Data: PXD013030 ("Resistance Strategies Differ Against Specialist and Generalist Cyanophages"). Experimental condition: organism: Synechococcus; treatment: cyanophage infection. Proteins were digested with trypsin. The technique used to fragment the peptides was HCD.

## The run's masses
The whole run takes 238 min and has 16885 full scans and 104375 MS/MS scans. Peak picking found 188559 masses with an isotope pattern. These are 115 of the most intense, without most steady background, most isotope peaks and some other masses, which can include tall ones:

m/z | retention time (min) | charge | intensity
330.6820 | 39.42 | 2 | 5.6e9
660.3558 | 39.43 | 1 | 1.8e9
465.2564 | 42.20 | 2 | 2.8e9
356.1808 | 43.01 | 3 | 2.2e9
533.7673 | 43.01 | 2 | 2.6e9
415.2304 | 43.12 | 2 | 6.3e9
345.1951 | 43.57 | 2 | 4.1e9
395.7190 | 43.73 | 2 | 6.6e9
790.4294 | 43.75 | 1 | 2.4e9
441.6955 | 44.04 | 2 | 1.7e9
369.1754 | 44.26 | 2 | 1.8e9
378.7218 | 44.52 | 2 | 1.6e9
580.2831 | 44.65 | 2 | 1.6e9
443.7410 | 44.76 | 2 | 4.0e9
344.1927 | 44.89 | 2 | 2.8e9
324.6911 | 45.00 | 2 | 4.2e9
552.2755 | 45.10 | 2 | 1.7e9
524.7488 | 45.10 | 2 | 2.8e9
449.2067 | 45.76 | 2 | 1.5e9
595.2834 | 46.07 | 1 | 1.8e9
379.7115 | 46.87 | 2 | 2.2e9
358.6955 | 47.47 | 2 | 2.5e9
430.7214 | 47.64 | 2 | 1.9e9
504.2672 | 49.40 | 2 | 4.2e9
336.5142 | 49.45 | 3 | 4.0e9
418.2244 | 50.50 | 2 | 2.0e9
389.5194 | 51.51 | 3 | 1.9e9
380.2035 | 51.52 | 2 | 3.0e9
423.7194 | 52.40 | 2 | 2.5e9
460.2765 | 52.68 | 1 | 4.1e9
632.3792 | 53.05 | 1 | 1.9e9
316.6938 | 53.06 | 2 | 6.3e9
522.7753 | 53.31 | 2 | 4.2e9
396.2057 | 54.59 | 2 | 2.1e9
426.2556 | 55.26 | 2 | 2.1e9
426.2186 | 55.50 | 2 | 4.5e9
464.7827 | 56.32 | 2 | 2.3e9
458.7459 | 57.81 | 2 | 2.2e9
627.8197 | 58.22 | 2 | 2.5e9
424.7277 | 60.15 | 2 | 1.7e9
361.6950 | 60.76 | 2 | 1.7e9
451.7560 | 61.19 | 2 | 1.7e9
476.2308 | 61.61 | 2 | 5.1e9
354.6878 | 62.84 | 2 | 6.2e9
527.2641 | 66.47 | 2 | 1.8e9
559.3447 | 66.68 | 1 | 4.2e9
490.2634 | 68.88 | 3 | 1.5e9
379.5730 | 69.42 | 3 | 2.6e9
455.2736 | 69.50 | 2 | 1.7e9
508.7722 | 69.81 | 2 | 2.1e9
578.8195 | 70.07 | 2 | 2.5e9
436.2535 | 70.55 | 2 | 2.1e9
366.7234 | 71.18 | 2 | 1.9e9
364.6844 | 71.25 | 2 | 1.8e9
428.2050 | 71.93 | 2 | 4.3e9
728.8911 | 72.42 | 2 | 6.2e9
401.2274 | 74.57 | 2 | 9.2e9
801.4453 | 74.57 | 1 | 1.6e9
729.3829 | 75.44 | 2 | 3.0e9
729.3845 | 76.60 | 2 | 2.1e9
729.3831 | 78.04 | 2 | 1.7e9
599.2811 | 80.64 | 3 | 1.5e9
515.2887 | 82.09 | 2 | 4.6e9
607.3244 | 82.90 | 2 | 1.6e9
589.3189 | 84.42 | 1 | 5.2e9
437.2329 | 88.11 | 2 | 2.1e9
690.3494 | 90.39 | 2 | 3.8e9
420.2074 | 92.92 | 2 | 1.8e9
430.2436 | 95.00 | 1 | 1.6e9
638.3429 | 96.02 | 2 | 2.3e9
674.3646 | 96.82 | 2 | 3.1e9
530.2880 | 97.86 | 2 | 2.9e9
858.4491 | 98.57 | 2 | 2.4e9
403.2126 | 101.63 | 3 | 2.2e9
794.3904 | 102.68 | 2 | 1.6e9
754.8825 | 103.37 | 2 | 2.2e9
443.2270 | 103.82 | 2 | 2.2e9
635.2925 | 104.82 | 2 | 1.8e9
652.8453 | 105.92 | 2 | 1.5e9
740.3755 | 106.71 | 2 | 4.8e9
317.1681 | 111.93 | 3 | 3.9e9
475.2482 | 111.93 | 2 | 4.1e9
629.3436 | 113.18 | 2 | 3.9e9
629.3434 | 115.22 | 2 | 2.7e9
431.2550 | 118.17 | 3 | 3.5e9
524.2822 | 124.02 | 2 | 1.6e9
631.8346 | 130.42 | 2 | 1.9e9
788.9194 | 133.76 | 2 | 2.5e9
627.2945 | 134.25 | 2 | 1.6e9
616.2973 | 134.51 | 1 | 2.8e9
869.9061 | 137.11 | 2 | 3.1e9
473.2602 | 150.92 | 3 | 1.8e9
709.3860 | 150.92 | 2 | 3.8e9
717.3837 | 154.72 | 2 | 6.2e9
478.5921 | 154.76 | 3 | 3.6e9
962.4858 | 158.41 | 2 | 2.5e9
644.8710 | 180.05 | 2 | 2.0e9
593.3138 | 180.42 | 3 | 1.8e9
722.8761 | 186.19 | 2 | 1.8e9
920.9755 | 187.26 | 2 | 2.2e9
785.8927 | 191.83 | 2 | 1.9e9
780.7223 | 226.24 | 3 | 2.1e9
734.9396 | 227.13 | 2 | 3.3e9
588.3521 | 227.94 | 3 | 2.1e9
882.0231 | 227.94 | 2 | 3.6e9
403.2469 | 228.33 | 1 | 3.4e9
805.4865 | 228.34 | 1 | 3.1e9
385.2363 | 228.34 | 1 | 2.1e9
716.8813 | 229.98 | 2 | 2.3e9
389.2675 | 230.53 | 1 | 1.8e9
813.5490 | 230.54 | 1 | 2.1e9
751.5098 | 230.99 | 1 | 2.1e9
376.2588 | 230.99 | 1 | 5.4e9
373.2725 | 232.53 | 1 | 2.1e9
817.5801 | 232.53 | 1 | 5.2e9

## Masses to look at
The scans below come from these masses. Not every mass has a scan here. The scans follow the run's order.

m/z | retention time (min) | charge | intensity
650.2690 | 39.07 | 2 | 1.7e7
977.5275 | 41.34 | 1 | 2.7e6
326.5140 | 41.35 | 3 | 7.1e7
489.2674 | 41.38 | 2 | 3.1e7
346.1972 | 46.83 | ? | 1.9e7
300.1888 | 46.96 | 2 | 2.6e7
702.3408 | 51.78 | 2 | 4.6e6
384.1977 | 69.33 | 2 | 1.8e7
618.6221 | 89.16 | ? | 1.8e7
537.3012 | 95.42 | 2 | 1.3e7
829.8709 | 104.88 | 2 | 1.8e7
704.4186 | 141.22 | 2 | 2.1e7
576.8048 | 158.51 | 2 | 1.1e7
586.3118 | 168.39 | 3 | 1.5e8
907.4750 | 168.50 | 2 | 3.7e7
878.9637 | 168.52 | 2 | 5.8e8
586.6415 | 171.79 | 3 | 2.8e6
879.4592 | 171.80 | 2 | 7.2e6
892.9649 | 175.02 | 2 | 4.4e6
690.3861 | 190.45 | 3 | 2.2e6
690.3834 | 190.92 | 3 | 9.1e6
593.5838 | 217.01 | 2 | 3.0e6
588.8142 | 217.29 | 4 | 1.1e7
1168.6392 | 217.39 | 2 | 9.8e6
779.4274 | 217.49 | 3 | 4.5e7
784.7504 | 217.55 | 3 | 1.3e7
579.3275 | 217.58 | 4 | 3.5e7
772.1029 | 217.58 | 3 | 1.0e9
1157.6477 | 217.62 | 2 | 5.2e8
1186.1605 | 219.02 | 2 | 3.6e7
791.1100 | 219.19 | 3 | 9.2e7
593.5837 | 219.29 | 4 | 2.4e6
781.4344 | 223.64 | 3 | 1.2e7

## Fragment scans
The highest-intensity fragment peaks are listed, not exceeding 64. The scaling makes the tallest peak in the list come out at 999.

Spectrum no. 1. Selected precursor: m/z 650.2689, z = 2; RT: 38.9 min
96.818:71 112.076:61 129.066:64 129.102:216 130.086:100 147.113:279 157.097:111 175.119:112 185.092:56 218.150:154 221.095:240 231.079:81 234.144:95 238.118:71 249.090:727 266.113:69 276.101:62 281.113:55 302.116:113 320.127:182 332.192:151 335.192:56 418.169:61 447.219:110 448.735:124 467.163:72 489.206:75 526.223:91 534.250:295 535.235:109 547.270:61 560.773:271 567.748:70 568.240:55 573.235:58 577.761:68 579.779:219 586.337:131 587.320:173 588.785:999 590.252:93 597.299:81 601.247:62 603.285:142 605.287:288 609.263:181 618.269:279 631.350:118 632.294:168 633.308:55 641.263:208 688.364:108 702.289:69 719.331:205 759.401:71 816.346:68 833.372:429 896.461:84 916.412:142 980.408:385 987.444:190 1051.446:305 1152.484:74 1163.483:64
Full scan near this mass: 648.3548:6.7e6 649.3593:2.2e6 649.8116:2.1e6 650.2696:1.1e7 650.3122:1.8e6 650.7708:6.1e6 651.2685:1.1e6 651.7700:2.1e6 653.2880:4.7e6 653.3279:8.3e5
Candidates, best first:
1. M[Oxidation]TAM[Oxidation]NNASDNAK, probability 0.99
Interpreted peaks: y1-18 at 129.10, y1-17 at 130.09, y1 at 147.11, b2-64 at 185.09, y2 at 218.15, a2 at 221.10, b2-18 at 231.08, b2 at 249.09, b3-18 at 302.12, b3 at 320.13, y3 at 332.19, y4 at 447.22, b4 at 467.16, y10^2 at 526.22, y5 at 534.25, y11-18^2 at 567.75, y11-17^2 at 568.24, y6 at 605.29, prec-64^2 at 618.27, prec-18^2 at 641.26, b7-64 at 702.29, y7 at 719.33, y8-17 at 816.35, y8 at 833.37, y9-64 at 916.41, y9 at 980.41, y10-64 at 987.44, y10 at 1051.45, y11 at 1152.48

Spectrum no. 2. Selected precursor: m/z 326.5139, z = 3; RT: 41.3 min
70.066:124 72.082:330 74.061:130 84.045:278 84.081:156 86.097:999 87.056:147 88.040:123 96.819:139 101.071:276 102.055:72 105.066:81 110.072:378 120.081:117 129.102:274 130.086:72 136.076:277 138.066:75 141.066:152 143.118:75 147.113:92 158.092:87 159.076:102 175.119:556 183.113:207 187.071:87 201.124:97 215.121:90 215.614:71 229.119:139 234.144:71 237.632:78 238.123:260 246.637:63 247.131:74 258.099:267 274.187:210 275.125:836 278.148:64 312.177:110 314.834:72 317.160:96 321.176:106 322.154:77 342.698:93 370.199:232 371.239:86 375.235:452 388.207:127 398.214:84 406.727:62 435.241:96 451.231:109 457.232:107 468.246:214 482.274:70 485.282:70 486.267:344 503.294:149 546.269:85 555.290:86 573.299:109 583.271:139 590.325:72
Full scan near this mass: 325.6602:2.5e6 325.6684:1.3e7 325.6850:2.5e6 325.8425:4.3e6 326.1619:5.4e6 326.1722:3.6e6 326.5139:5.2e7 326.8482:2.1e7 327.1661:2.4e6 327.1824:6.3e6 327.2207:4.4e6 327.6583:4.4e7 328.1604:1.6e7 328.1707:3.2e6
Candidates, best first:
1. HHLSQTVR, probability 0.99
Interpreted peaks: immonium V at 72.08, immonium T at 74.06, immonium Q-17 at 84.05, immonium L/I at 86.10, immonium Q at 101.07, immonium H at 110.07, b2^2 at 138.07, y1-17 at 158.09, y1 at 175.12, internal-LS-18 at 183.11, internal-LS at 201.12, b4-18^2 at 229.12, b4^2 at 238.12, a2 at 247.13, y2 at 274.19, b2 at 275.13, b3-18 at 370.20, y3 at 375.24, b3 at 388.21, b4-18 at 457.23, y4-18 at 485.28, y4-17 at 486.27, y4 at 503.29, y5-17 at 573.30, y5 at 590.33

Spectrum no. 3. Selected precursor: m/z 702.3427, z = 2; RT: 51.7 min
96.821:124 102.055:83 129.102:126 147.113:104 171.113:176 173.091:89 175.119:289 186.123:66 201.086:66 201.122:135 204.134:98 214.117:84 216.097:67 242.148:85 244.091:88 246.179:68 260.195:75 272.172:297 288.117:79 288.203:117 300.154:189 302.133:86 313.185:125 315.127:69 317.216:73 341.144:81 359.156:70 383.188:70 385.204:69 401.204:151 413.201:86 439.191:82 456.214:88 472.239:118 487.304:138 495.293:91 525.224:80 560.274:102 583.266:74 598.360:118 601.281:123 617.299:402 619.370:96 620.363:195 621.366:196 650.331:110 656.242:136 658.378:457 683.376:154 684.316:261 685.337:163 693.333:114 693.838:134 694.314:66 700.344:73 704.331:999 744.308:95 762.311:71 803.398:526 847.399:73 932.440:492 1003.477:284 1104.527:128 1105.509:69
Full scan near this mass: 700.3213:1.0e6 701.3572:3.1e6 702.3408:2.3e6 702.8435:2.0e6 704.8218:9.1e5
Candidates, best first:
1. LGETAEVSGGGGGGGAK, probability 0.98
Interpreted peaks: immonium E at 102.06, y1-18 at 129.10, y1 at 147.11, b2 at 171.11, internal-TA at 173.09, internal-AE at 201.09, y2-17 at 201.12, internal-GET at 288.12, b3 at 300.15, internal-ETA at 302.13, internal-GETA at 359.16, b4-18 at 383.19, b4 at 401.20, b5 at 472.24, y8 at 560.27, b6-18 at 583.27, b6 at 601.28, y9 at 617.30, prec-18^2 at 693.33, prec-18^2 13C at 693.84, b7 at 700.34, y10 at 704.33, y11 at 803.40, y12 at 932.44, y13 at 1003.48, y14 at 1104.53

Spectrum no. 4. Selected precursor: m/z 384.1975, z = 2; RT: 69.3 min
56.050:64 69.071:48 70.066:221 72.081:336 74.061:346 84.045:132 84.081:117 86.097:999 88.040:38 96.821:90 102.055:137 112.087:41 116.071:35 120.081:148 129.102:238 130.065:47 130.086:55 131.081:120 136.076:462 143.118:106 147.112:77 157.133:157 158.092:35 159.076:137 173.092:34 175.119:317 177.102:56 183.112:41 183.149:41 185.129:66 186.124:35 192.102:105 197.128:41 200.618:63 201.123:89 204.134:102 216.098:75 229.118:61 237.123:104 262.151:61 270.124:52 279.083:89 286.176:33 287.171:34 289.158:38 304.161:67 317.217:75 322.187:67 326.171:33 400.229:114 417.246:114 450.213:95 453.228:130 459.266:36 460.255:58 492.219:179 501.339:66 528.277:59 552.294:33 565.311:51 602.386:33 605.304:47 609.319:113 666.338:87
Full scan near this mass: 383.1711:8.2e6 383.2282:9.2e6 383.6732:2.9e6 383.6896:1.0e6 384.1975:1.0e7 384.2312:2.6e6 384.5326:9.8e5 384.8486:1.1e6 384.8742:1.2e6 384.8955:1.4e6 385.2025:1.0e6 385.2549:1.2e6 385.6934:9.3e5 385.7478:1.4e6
Candidates, best first:
1. TGGVMFR, probability 0.99
Interpreted peaks: immonium V at 72.08, a1 at 74.06, immonium R-17 at 112.09, immonium F at 120.08, a2 at 131.08, y1-17 at 158.09, b2 at 159.08, y1 at 175.12, b3 at 216.10, y2 at 322.19, y3 at 453.23, y4 at 552.29, y5 at 609.32, y6 at 666.34

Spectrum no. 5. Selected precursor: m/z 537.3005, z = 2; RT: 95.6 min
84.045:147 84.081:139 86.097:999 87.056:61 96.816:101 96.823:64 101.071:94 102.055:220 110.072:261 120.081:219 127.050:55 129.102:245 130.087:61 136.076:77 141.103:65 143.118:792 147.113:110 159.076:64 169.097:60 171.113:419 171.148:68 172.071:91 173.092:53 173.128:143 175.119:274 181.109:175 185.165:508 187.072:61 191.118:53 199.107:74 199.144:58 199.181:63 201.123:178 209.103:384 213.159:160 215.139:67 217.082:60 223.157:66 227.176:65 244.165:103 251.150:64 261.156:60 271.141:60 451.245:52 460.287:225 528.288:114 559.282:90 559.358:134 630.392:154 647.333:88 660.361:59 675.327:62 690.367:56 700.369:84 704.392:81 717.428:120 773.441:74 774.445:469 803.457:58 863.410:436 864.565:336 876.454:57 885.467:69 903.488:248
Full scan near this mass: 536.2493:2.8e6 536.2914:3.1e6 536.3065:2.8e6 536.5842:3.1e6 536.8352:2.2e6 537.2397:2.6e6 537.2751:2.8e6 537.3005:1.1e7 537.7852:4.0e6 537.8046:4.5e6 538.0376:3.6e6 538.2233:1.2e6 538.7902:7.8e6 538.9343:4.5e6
Candidates, best first:
1. GLEGSAVTAIR, probability 0.99
Interpreted peaks: immonium E-18 at 84.05, immonium L/I at 86.10, immonium E at 102.06, a2 at 143.12, b2 at 171.11, y1 at 175.12, y4 at 460.29, y5 at 559.36, y6 at 630.39, y7 at 717.43, y8 at 774.45, y9 at 903.49

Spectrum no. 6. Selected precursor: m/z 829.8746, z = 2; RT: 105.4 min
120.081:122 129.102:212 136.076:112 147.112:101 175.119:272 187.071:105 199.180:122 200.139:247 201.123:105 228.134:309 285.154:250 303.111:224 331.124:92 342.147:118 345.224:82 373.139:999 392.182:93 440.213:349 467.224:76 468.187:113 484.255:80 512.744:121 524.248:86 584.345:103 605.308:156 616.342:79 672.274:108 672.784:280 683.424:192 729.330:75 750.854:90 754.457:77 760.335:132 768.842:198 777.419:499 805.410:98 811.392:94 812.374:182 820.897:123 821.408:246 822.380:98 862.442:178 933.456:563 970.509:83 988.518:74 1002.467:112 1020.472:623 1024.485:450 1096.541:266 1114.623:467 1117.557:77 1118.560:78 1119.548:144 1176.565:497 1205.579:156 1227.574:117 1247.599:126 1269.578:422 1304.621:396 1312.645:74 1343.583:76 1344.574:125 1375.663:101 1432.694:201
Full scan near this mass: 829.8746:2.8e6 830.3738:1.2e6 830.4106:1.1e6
Candidates, best first:
1. GEGSTMYASGLHSFSK, probability 0.90
Interpreted peaks: immonium F at 120.08, y1-18 at 129.10, immonium Y at 136.08, y1 at 147.11, b2 at 187.07, b4 at 331.12, y5 at 605.31, y8 at 862.44, y10 at 1096.54, y11 at 1227.57

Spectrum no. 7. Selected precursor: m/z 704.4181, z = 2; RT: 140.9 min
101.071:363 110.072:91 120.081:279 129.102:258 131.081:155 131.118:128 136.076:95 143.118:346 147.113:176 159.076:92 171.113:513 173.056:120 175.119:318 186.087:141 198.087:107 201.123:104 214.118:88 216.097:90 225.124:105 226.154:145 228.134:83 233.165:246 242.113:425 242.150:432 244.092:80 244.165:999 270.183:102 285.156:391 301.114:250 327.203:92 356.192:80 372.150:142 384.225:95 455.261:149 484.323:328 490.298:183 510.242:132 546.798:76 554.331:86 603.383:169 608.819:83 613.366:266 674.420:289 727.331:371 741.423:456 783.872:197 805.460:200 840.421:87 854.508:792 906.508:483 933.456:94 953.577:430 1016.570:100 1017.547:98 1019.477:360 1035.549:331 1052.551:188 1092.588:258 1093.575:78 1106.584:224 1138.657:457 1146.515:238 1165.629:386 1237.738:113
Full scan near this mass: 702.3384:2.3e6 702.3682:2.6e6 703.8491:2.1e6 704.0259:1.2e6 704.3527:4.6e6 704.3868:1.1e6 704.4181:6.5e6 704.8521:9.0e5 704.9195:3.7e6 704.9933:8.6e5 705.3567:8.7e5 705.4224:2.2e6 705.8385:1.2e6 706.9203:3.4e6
Candidates, best first:
1. AVVGQVLQEPLVR, probability 0.99
Interpreted peaks: immonium Q at 101.07, a2 at 143.12, b2 at 171.11, y1 at 175.12, b3 at 270.18, internal-VGQ at 285.16, b4 at 327.20, internal-VVGQ at 384.23, b5 at 455.26, y4 at 484.32, b6 at 554.33, y5 at 613.37, y6 at 741.42, y7 at 854.51, b9-18 at 906.51, y8 at 953.58, y10 at 1138.66

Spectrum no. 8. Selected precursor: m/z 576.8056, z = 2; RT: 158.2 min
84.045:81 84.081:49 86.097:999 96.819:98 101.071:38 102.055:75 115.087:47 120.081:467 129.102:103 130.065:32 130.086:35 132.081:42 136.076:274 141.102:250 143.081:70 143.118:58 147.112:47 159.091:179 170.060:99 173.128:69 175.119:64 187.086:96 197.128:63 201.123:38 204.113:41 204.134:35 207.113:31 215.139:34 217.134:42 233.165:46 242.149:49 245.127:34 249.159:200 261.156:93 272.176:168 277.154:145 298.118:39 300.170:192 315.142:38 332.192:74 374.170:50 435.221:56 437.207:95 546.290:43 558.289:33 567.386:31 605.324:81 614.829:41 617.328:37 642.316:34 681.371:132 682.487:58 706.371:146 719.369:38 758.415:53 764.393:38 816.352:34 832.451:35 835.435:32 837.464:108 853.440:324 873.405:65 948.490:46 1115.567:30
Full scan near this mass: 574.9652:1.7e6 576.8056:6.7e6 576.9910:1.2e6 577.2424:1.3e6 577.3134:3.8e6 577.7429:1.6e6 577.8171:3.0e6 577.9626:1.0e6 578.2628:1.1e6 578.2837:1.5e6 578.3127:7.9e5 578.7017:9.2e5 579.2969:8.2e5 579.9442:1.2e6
Candidates, best first:
1. LWFTGLSGSGK, probability 0.98
Interpreted peaks: immonium K-17 at 84.08, immonium L/I at 86.10, immonium F at 120.08, y1-18 at 129.10, y1-17 at 130.09, y1 at 147.11, immonium W at 159.09, internal-LS-28 at 173.13, internal-LS at 201.12, y2 at 204.13, a2 at 272.18, b2 at 300.17, y5 at 435.22, y7 at 605.32, y8 at 706.37, y9-18 at 835.44, y9 at 853.44

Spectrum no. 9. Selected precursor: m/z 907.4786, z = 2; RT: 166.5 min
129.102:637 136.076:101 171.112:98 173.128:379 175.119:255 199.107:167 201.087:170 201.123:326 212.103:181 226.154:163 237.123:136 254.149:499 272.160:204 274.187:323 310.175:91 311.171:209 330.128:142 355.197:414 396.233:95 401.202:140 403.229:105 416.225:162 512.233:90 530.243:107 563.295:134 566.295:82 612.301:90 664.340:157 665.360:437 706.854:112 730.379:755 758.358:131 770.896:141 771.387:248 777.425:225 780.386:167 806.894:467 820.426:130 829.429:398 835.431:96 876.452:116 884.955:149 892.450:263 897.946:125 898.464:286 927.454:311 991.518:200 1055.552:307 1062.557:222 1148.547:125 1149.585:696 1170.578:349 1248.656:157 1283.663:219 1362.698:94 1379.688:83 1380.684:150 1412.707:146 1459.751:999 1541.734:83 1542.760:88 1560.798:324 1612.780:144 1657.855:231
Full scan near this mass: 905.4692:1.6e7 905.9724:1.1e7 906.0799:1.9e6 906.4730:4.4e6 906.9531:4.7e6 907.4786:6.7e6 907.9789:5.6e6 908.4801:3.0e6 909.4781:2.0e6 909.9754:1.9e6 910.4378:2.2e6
Candidates, best first:
1. [Carbamidomethyl]-VPTPNVSAVDLTFGPSR, probability 0.85
Interpreted peaks: a1 at 129.10, internal-AV at 171.11, y1 at 175.12, internal-PT at 199.11, internal-PN at 212.10, a2 at 226.15, b2 at 254.15, internal-PNV at 311.17, b3 at 355.20, y4 at 416.23, y5 at 563.30, b5 at 566.30, y6 at 664.34, b6 at 665.36, y14^2 at 730.38, y7 at 777.43, y16-18^2 at 820.43, y16^2 at 829.43, y8 at 892.45, prec-18^2 at 898.46, y9 at 991.52, y10 at 1062.56, y11 at 1149.59, y12 at 1248.66, y13 at 1362.70, y14 at 1459.75, y15 at 1560.80, y16 at 1657.86

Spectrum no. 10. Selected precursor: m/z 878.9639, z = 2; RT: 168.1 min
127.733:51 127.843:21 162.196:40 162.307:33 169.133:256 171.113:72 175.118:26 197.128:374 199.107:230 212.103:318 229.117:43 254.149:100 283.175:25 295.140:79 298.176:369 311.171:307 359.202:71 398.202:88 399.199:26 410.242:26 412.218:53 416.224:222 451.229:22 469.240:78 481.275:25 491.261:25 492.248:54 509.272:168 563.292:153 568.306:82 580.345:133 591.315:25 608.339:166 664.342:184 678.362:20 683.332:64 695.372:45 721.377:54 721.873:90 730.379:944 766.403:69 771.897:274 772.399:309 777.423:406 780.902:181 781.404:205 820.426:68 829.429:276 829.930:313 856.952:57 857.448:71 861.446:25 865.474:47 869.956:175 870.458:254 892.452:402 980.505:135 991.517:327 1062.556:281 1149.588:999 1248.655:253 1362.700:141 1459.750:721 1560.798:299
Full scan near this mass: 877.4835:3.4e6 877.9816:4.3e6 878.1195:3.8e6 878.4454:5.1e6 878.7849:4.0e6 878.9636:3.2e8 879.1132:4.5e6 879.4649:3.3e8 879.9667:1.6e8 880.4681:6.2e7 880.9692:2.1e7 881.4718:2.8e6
Against scan 9, the neutral mass is about 57.03 Da lighter. Recurring here: that scan's y10, y11, y12, y13, y14, y14^2, y15 and y16^2. Moved by the same mass: scan 9's b3 to 298.18, b5 to 509.27, b6 to 608.34.
Candidates, best first:
1. VPTPNVSAVDLTFGPSR, probability 0.99
Interpreted peaks: a2 at 169.13, internal-AV at 171.11, y1 at 175.12, b2 at 197.13, internal-PT at 199.11, internal-PN at 212.10, internal-DL at 229.12, b3 at 298.18, internal-PNV at 311.17, y3 at 359.20, internal-PNVS at 398.20, y4-17 at 399.20, internal-TPNV at 412.22, y4 at 416.22, internal-PNVSA at 469.24, a5 at 481.28, b5-18 at 491.26, b5-17 at 492.25, b5 at 509.27, y5 at 563.29, internal-PNVSAV at 568.31, a6 at 580.35, b6-17 at 591.32, b6 at 608.34, y6 at 664.34, b7 at 695.37, y14-18^2 at 721.38, y14-18^2 13C at 721.87, y14^2 at 730.38, b8 at 766.40, y15-18^2 at 771.90, y15-18^2 13C at 772.40, y7 at 777.42, y15^2 at 780.90, y15^2 13C at 781.40, y16-18^2 at 820.43, y16^2 at 829.43, y16^2 13C at 829.93, b9 at 865.47, prec-18^2 at 869.96, prec-17^2 at 870.46, y8 at 892.45, b10 at 980.51, y9 at 991.52, y10 at 1062.56, y11 at 1149.59, y12 at 1248.66, y13 at 1362.70, y14 at 1459.75, y15 at 1560.80

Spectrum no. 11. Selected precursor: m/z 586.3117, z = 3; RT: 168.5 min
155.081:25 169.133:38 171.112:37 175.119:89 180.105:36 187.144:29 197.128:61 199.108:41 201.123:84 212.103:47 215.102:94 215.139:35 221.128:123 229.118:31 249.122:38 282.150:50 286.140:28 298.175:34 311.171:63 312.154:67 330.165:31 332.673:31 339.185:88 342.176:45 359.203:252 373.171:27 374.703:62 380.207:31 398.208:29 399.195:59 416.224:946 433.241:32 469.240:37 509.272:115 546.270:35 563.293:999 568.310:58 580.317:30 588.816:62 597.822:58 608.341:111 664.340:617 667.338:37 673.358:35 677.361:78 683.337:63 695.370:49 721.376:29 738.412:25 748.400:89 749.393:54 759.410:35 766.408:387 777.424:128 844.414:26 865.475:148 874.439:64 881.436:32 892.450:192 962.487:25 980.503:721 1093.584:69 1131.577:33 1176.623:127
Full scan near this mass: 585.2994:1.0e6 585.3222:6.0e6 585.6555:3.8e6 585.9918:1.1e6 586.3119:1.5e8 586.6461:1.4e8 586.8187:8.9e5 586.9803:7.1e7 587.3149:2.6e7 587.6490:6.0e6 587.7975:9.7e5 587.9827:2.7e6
Same neutral mass as scan 10, in a different charge state and at about the same time. Recurring here: scan 10's b10, y1, y3, y4, y5, y6, y7 and y8.
Candidates, best first:
1. VPTPNVSAVDLTFGPSR, probability 0.98
Interpreted peaks: internal-GP at 155.08, a2 at 169.13, internal-AV at 171.11, y1 at 175.12, y3^2 at 180.11, internal-LT-28 at 187.14, b2 at 197.13, internal-PT at 199.11, internal-DL-28 at 201.12, internal-PN at 212.10, internal-VD at 215.10, internal-LT at 215.14, internal-TF-28 at 221.13, internal-DL at 229.12, internal-TF at 249.12, y5^2 at 282.15, internal-AVD at 286.14, b3 at 298.18, internal-PNV at 311.17, internal-DLT-18 at 312.15, internal-DLT at 330.17, y6^2 at 332.67, y3-17 at 342.18, y3 at 359.20, internal-SAVD at 373.17, y7-18^2 at 380.21, y4-17 at 399.20, y4 at 416.22, internal-PNVSA at 469.24, b5 at 509.27, y5-17 at 546.27, y5 at 563.29, internal-PNVSAV at 568.31, b6 at 608.34, y6 at 664.34, b7-18 at 677.36, b7 at 695.37, y14-18^2 at 721.38, a8 at 738.41, b8-18 at 748.40, y7-18 at 759.41, b8 at 766.41, y7 at 777.42, b9 at 865.48, y8-18 at 874.44, y8 at 892.45, b10-18 at 962.49, b10 at 980.50, b11 at 1093.58, y11-18 at 1131.58, b12-18 at 1176.62

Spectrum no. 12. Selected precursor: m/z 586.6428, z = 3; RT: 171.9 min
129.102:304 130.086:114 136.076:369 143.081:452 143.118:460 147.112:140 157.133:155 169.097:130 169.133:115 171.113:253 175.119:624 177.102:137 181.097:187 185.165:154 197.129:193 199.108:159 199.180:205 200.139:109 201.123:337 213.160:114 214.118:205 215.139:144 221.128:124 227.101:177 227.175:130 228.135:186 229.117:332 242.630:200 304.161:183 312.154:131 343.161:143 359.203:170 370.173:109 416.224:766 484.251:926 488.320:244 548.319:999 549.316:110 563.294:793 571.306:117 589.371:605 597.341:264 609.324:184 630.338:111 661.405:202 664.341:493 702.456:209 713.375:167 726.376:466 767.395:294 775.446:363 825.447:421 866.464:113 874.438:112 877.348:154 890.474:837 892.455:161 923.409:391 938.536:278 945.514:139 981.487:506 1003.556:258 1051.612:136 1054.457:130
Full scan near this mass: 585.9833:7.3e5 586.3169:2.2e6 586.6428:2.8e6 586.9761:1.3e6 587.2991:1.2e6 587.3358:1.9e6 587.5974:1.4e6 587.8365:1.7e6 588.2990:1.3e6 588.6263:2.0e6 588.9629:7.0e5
Compared with scan 11, the neutral mass is about 0.99 Da heavier. The peaks in common include that scan's b2, y1, y3, y4, y5, y6 and y8. Moved by the same mass: scan 11's b6 to 609.32, b8 to 767.40, b9 to 866.46, b10 to 981.49.
Candidates, best first:
1. VPTPN[Deamidated]VSAVDLTFGPSR, probability 0.90
Interpreted peaks: a2 at 169.13, y1 at 175.12, b2 at 197.13, internal-PN[Deamidated]V at 312.15, y3 at 359.20, y4 at 416.22, y5 at 563.29, b6 at 609.32, y6 at 664.34, b8 at 767.40, b9 at 866.46, y8-18 at 874.44, y8 at 892.46, b10 at 981.49

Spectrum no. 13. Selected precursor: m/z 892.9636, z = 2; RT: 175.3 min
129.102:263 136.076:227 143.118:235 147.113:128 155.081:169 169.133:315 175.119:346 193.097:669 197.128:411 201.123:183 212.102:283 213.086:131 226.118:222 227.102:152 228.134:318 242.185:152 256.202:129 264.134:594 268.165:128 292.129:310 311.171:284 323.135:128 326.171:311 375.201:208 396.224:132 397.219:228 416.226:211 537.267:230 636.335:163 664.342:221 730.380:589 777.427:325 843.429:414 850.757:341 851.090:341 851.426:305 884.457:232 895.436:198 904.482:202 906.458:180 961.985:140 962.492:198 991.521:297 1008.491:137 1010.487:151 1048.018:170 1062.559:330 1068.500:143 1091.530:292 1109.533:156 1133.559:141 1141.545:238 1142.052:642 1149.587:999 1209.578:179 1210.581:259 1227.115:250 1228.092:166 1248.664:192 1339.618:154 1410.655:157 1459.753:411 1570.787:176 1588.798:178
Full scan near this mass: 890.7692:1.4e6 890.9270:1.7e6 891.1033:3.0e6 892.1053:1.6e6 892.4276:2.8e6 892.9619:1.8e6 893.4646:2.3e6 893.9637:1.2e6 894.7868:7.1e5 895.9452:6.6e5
Against scan 11, this peptide measures about 28.00 Da heavier. The peaks in common include that scan's b2, y1, y4, y6 and y7. Shifted by that mass: scan 11's b3 to 326.17, b5 to 537.27, b6 to 636.34, b10 to 1008.49.
Candidates, best first:
1. VPT[Formyl]PNVSAVDLTFGPSR, probability 0.90
Interpreted peaks: a2 at 169.13, y1 at 175.12, b2 at 197.13, internal-PNV at 311.17, b3 at 326.17, y4 at 416.23, b5 at 537.27, b6 at 636.34, y6 at 664.34, y14^2 at 730.38, y7 at 777.43, y16^2 at 843.43, prec-17^2 at 884.46, y9 at 991.52, b10 at 1008.49, y10 at 1062.56, y11 at 1149.59, y12 at 1248.66, y14 at 1459.75, y15-18 at 1570.79, y15 at 1588.80

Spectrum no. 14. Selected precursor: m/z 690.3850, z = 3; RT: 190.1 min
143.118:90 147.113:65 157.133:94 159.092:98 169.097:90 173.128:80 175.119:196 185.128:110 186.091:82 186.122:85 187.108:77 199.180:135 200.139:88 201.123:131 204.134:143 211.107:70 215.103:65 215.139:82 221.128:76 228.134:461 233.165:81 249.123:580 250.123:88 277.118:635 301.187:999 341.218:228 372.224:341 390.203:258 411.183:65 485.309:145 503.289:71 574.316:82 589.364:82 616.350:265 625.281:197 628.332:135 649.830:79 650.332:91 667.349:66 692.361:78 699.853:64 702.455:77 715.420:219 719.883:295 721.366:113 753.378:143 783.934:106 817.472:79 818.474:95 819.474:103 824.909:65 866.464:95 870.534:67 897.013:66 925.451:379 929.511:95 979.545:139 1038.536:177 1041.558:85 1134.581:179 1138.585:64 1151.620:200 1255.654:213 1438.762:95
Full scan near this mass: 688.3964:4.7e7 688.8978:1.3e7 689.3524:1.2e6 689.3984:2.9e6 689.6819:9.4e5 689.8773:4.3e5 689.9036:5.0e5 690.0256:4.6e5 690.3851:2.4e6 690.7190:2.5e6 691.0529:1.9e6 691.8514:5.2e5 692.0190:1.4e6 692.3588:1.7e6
Candidates, best first: unassigned

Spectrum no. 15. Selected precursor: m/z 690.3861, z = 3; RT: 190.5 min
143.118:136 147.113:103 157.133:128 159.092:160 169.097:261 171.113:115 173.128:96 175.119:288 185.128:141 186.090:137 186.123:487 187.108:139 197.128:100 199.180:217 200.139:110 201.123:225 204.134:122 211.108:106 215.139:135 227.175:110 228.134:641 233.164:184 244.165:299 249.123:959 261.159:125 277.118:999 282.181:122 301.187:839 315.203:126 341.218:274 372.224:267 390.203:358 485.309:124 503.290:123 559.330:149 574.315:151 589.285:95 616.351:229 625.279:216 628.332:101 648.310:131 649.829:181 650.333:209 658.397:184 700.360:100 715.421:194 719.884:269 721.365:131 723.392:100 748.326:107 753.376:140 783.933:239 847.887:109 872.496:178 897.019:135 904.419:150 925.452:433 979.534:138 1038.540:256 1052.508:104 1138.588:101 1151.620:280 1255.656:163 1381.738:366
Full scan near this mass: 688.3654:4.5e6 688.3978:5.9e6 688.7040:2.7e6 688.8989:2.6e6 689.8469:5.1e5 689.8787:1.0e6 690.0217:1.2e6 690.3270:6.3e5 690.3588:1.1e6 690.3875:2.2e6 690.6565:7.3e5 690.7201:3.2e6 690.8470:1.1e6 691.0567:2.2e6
Candidates, best first:
1. FELIKPPTDVDVVMIAPK[Carbamidomethyl], probability 0.75
Interpreted peaks: y1-18 at 186.12, y1-17 at 187.11, y1 at 204.13, a2 at 249.12, b2 at 277.12, internal-IAP at 282.18, y2 at 301.19, y3 at 372.22, b3 at 390.20, y4 at 485.31, b4 at 503.29, y5 at 616.35, internal-PPTDVD at 625.28, b11^2 at 628.33, y6 at 715.42, y13^2 at 719.88, y14^2 at 783.93, y16^2 at 897.02, b11 at 1255.66

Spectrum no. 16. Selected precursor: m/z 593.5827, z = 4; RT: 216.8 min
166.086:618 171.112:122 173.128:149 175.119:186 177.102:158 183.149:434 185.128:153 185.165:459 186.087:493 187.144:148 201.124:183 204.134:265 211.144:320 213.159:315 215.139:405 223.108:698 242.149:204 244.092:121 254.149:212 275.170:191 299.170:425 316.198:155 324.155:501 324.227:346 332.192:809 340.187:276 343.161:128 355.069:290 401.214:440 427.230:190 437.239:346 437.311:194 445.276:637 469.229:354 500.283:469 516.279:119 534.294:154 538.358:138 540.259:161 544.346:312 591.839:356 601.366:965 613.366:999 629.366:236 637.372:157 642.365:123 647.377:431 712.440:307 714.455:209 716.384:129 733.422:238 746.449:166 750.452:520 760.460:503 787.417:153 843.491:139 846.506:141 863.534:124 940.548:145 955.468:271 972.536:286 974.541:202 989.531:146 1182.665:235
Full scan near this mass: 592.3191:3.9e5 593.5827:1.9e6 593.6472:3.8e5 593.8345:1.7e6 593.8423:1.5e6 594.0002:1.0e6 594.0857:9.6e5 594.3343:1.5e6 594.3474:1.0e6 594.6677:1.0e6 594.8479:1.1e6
Candidates, best first: unknown

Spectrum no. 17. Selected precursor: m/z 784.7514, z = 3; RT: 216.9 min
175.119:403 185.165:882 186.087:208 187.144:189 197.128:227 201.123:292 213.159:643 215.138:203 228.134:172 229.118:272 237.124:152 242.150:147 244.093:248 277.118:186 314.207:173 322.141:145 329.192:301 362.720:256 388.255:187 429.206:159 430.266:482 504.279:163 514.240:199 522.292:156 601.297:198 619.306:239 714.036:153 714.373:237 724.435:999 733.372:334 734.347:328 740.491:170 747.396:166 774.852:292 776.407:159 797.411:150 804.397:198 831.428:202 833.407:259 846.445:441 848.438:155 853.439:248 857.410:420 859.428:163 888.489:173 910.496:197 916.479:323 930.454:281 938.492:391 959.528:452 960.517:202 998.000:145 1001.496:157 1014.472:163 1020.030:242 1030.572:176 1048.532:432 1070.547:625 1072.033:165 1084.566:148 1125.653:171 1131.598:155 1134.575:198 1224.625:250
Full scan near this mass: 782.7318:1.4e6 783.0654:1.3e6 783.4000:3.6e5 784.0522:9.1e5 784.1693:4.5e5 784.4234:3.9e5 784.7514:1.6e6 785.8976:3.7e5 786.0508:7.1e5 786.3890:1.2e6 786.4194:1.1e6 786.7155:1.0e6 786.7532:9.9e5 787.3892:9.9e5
Candidates, best first: no confident match

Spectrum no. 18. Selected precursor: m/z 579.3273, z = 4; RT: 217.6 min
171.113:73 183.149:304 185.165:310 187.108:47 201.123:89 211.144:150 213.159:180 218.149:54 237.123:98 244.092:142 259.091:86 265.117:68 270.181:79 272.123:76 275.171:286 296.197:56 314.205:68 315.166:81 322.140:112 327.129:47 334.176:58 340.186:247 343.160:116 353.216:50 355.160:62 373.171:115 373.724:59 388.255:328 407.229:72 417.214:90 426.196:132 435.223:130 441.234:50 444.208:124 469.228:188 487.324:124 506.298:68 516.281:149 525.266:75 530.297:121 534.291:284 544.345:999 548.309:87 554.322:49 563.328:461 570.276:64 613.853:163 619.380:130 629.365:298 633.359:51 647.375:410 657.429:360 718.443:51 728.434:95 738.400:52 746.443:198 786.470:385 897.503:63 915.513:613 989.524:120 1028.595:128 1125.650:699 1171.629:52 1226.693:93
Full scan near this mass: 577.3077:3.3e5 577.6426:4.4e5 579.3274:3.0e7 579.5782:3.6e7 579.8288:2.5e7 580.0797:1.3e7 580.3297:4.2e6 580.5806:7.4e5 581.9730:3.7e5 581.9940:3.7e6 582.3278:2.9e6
Candidates, best first:
1. LVTYGIVAGDVTPIEEIGVIGAK, probability 0.99
Interpreted peaks: internal-GI at 171.11, internal-PI-28 at 183.15, a2 at 185.17, y2-17 at 201.12, internal-PI at 211.14, b2 at 213.16, y2 at 218.15, internal-TY-28 at 237.12, internal-AGD at 244.09, internal-EE at 259.09, internal-TY at 265.12, internal-GIV at 270.18, internal-GDV at 272.12, y3 at 275.17, b3-18 at 296.20, b3 at 314.21, internal-TYG at 322.14, internal-YGI at 334.18, internal-PIE at 340.19, internal-VAGD at 343.16, internal-GDVT at 373.17, y4 at 388.26, internal-TYGI at 435.22, internal-TPIE at 441.23, internal-PIEE at 469.23, y5 at 487.32, a5 at 506.30, b5-18 at 516.28, b5 at 534.29, y6 at 544.35, y11-18^2 at 554.32, y11^2 at 563.33, y12^2 at 613.85, a6 at 619.38, b6-18 at 629.37, b6 at 647.38, y7 at 657.43, b7-18 at 728.43, b7 at 746.44, y8 at 786.47, y9-18 at 897.50, y9 at 915.51, b10 at 989.52, y10 at 1028.60, y11 at 1125.65, b12-18 at 1171.63, y12 at 1226.69

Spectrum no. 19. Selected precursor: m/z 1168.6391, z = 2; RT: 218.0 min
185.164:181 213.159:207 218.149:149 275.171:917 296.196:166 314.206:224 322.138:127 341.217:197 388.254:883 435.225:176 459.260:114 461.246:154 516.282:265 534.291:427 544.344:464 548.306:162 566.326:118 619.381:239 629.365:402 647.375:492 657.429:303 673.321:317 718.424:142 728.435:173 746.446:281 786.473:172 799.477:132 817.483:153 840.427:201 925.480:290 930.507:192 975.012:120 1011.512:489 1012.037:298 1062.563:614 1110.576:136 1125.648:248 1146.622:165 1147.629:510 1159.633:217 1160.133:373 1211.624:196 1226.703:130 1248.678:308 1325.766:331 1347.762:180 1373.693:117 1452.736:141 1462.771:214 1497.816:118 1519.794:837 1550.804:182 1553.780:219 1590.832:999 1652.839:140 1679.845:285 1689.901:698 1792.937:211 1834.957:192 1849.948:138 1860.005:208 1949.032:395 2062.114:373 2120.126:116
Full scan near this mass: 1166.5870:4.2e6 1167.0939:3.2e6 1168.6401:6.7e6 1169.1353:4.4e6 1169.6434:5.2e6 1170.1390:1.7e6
Compared with scan 18, the neutral mass is about 21.98 Da heavier. The peaks in common include scan 18's y2, y3, y4, y6, y7, y8, y11 and y12. Moved by the same mass: that scan's b10 to 1011.51.
Candidates, best first:
1. LVTYGIVAGDVTPIEEIGVIGAK, carrying a sodium ion in place of a proton (+21.982 Da) at an undetermined site, probability 0.90
Interpreted peaks: a2 at 185.16, b2 at 213.16, y2 at 218.15, y3 at 275.17, b3-18 at 296.20, b3 at 314.21, internal-TYG at 322.14, internal-GIVA at 341.22, y4 at 388.25, internal-TYGI at 435.23, b4-18 at 459.26, b5-18 at 516.28, b5 at 534.29, y6 at 544.34, a6 at 619.38, b6-18 at 629.37, b6 at 647.38, y7 at 657.43, b7-18 at 728.44, b7 at 746.45, y8 at 786.47, b8-18 at 799.48, b8 at 817.48, y19^2 at 930.51, b10 at 1011.51, y20^2 at 1012.04, y21^2 at 1062.56, b11 at 1110.58, y11 at 1125.65, prec-18^2 at 1159.63, prec-17^2 at 1160.13, b12 at 1211.62, y12 at 1226.70, y13 at 1325.77, y14 at 1462.77, y15 at 1519.79, b15 at 1550.80, y16 at 1590.83, b16 at 1679.85, y17 at 1689.90, b17 at 1792.94, b18 at 1849.95, y19 at 1860.01, b19 at 1949.03, b20 at 2062.11

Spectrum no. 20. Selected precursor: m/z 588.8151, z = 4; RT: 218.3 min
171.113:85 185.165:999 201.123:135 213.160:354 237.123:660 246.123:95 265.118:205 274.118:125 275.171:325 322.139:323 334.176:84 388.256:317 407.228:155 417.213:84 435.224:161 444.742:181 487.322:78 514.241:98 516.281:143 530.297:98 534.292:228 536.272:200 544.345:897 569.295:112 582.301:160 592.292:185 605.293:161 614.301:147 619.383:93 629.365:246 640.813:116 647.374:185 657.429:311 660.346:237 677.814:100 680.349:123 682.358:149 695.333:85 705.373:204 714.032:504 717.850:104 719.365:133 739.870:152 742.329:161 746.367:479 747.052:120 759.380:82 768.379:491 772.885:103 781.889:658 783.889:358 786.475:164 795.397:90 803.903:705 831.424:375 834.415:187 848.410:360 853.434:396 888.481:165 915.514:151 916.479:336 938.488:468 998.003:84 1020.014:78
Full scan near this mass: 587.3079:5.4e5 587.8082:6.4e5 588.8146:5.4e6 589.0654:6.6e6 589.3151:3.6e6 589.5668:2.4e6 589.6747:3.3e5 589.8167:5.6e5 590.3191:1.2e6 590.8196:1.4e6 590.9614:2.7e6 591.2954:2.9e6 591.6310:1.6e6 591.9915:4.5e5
Candidates, best first: unknown

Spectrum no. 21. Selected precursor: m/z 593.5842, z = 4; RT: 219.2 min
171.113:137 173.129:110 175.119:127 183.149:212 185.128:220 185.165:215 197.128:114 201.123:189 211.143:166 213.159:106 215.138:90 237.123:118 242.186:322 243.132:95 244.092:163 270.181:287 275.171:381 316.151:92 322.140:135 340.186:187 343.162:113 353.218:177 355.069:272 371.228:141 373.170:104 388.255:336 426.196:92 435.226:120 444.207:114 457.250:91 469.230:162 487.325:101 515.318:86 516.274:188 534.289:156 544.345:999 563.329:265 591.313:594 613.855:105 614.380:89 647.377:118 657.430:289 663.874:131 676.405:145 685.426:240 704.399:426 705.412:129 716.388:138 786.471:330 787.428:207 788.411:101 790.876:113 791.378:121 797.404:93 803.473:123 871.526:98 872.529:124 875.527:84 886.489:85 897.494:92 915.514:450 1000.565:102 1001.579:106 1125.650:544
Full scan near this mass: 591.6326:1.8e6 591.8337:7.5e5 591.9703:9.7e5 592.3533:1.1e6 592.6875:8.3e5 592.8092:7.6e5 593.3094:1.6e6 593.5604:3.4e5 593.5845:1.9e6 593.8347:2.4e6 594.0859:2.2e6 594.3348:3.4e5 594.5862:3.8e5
Against scan 18, the neutral mass is about 57.03 Da heavier. Recurring here: scan 18's y5, y6, y7, y8, y9, y11, y11^2 and y12^2. Moved by the same mass: scan 18's b2 to 270.18, b3 to 371.23, b5 to 591.31, b6 to 704.40, b7 to 803.47.
Candidates, best first:
1. [Carbamidomethyl]-LVTYGIVAGDVTPIEEIGVIGAK, probability 0.90
Interpreted peaks: b1 at 171.11, internal-PI-28 at 183.15, internal-IV-28 at 185.17, y2-17 at 201.12, internal-PI at 211.14, internal-IV at 213.16, internal-IE-28 at 215.14, a2 at 242.19, internal-IE at 243.13, internal-AGD at 244.09, b2 at 270.18, y3 at 275.17, internal-DVT at 316.15, internal-TYG at 322.14, internal-PIE at 340.19, internal-VAGD at 343.16, b3-18 at 353.22, b3 at 371.23, internal-GDVT at 373.17, y4 at 388.26, internal-TYGI at 435.23, internal-PIEE at 469.23, y5 at 487.33, b4 at 534.29, y6 at 544.35, y11^2 at 563.33, b5 at 591.31, y12^2 at 613.86, y7 at 657.43, a6 at 676.41, b6 at 704.40, y8 at 786.47, b7 at 803.47, y9 at 915.51, y11 at 1125.65

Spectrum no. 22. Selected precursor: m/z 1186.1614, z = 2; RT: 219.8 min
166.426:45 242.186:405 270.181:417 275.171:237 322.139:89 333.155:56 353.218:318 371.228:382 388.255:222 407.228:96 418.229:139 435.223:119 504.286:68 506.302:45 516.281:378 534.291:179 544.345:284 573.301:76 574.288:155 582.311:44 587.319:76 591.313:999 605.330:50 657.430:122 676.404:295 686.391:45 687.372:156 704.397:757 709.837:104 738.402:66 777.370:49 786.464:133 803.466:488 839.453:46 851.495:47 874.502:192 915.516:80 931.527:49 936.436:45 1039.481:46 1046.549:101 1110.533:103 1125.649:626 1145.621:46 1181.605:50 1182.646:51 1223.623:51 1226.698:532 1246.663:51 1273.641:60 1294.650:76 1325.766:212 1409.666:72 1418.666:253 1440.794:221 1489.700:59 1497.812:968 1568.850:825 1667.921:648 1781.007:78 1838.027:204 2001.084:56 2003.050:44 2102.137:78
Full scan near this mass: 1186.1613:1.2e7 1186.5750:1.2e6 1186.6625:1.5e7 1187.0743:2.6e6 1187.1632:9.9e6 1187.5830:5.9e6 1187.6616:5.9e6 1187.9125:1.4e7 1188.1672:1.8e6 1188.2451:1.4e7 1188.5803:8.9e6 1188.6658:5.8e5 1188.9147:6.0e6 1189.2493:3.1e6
The same neutral mass as scan 21, in a different charge state. Recurring here: scan 21's b7, y3, y4, y6, y7, y8, y9 and y11.
Candidates, best first:
1. [Carbamidomethyl]-LVTYGIVAGDVTPIEEIGVIGAK, probability 0.70
Interpreted peaks: a2 at 242.19, b2 at 270.18, y3 at 275.17, internal-TYG at 322.14, b3-18 at 353.22, b3 at 371.23, y4 at 388.26, internal-TYGI at 435.22, b4-18 at 516.28, b4 at 534.29, y6 at 544.35, b5-18 at 573.30, internal-PIEEI at 582.31, b5 at 591.31, y7 at 657.43, a6 at 676.40, b6-18 at 686.39, b6 at 704.40, y8 at 786.46, b7 at 803.47, b8 at 874.50, y9 at 915.52, b9 at 931.53, b10 at 1046.55, y11 at 1125.65, b11 at 1145.62, y12 at 1226.70, b12 at 1246.66, y13 at 1325.77, y14 at 1440.79, y15 at 1497.81, y16 at 1568.85, y17 at 1667.92, y18 at 1781.01, y19 at 1838.03, y20 at 2001.08, y21 at 2102.14

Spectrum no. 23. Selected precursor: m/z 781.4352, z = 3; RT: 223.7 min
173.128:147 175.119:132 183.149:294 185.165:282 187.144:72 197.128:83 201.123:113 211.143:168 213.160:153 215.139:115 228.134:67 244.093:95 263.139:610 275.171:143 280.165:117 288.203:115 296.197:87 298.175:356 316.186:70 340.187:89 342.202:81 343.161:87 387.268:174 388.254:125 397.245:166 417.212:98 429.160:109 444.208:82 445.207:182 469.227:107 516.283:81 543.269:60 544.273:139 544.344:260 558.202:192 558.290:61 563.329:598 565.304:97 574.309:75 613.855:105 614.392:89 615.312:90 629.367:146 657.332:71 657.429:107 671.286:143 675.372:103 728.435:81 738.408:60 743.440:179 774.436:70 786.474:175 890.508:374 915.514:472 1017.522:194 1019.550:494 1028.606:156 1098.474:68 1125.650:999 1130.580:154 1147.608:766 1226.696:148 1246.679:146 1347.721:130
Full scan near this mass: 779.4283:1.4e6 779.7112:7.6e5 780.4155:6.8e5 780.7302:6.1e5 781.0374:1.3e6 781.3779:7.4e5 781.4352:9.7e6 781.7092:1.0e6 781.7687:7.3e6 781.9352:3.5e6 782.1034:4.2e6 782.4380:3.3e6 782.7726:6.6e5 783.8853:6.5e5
Relative to scan 18, this peptide measures about 28.00 Da heavier. Recurring here: scan 18's y7, y8, y9, y10, y11, y11^2, y12 and y12^2. Shifted by that mass: scan 18's b3 to 342.20, b6 to 675.37, b7 to 774.44, b10 to 1017.52.
Candidates, best first:
1. LVT[Formyl]YGIVAGDVTPIEEIGVIGAK, probability 0.85
Interpreted peaks: a2 at 185.17, y2-17 at 201.12, b2 at 213.16, internal-VAG at 228.13, internal-AGD at 244.09, y3 at 275.17, internal-VTP-18 at 280.17, internal-VTP at 298.18, internal-PIE at 340.19, b3 at 342.20, internal-VAGD at 343.16, y4 at 388.25, internal-PIEE at 469.23, b5-18 at 544.27, y6 at 544.34, y11^2 at 563.33, y12^2 at 613.86, y7 at 657.43, b6 at 675.37, b7 at 774.44, y8 at 786.47, y9 at 915.51, b10 at 1017.52, y10 at 1028.61, y11 at 1125.65, y12 at 1226.70

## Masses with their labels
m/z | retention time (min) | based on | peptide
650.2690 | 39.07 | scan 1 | M[Oxidation]TAM[Oxidation]NNASDNAK
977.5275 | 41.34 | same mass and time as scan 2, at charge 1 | HHLSQTVR
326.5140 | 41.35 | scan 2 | HHLSQTVR
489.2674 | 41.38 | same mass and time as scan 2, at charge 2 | HHLSQTVR
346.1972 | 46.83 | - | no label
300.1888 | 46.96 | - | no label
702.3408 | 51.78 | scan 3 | LGETAEVSGGGGGGGAK
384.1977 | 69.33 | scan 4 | TGGVMFR
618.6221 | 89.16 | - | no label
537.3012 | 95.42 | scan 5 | GLEGSAVTAIR
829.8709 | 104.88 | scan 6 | GEGSTMYASGLHSFSK
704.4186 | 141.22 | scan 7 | AVVGQVLQEPLVR
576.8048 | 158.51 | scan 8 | LWFTGLSGSGK
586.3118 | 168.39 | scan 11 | VPTPNVSAVDLTFGPSR
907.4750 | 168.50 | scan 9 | [Carbamidomethyl]-VPTPNVSAVDLTFGPSR
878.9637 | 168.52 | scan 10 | VPTPNVSAVDLTFGPSR
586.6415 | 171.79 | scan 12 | VPTPN[Deamidated]VSAVDLTFGPSR
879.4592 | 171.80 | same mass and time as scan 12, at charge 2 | VPTPN[Deamidated]VSAVDLTFGPSR
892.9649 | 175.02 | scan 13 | VPT[Formyl]PNVSAVDLTFGPSR
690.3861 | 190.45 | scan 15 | FELIKPPTDVDVVMIAPK[Carbamidomethyl] (uncertain)
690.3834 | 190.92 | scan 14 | no label
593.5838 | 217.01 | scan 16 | no label
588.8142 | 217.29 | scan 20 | no label
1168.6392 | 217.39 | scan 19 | LVTYGIVAGDVTPIEEIGVIGAK, carrying a sodium ion in place of a proton (+21.982 Da) at an undetermined site
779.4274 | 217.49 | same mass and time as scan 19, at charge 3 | LVTYGIVAGDVTPIEEIGVIGAK + a sodium ion in place of a proton (+21.982 Da) (site open)
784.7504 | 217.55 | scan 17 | no label
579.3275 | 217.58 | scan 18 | LVTYGIVAGDVTPIEEIGVIGAK
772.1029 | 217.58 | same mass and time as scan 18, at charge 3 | LVTYGIVAGDVTPIEEIGVIGAK
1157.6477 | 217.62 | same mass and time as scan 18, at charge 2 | LVTYGIVAGDVTPIEEIGVIGAK
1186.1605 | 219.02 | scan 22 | [Carbamidomethyl]-LVTYGIVAGDVTPIEEIGVIGAK (uncertain)
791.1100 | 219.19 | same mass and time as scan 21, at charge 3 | [Carbamidomethyl]-LVTYGIVAGDVTPIEEIGVIGAK
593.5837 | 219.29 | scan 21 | [Carbamidomethyl]-LVTYGIVAGDVTPIEEIGVIGAK
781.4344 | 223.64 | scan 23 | LVT[Formyl]YGIVAGDVTPIEEIGVIGAK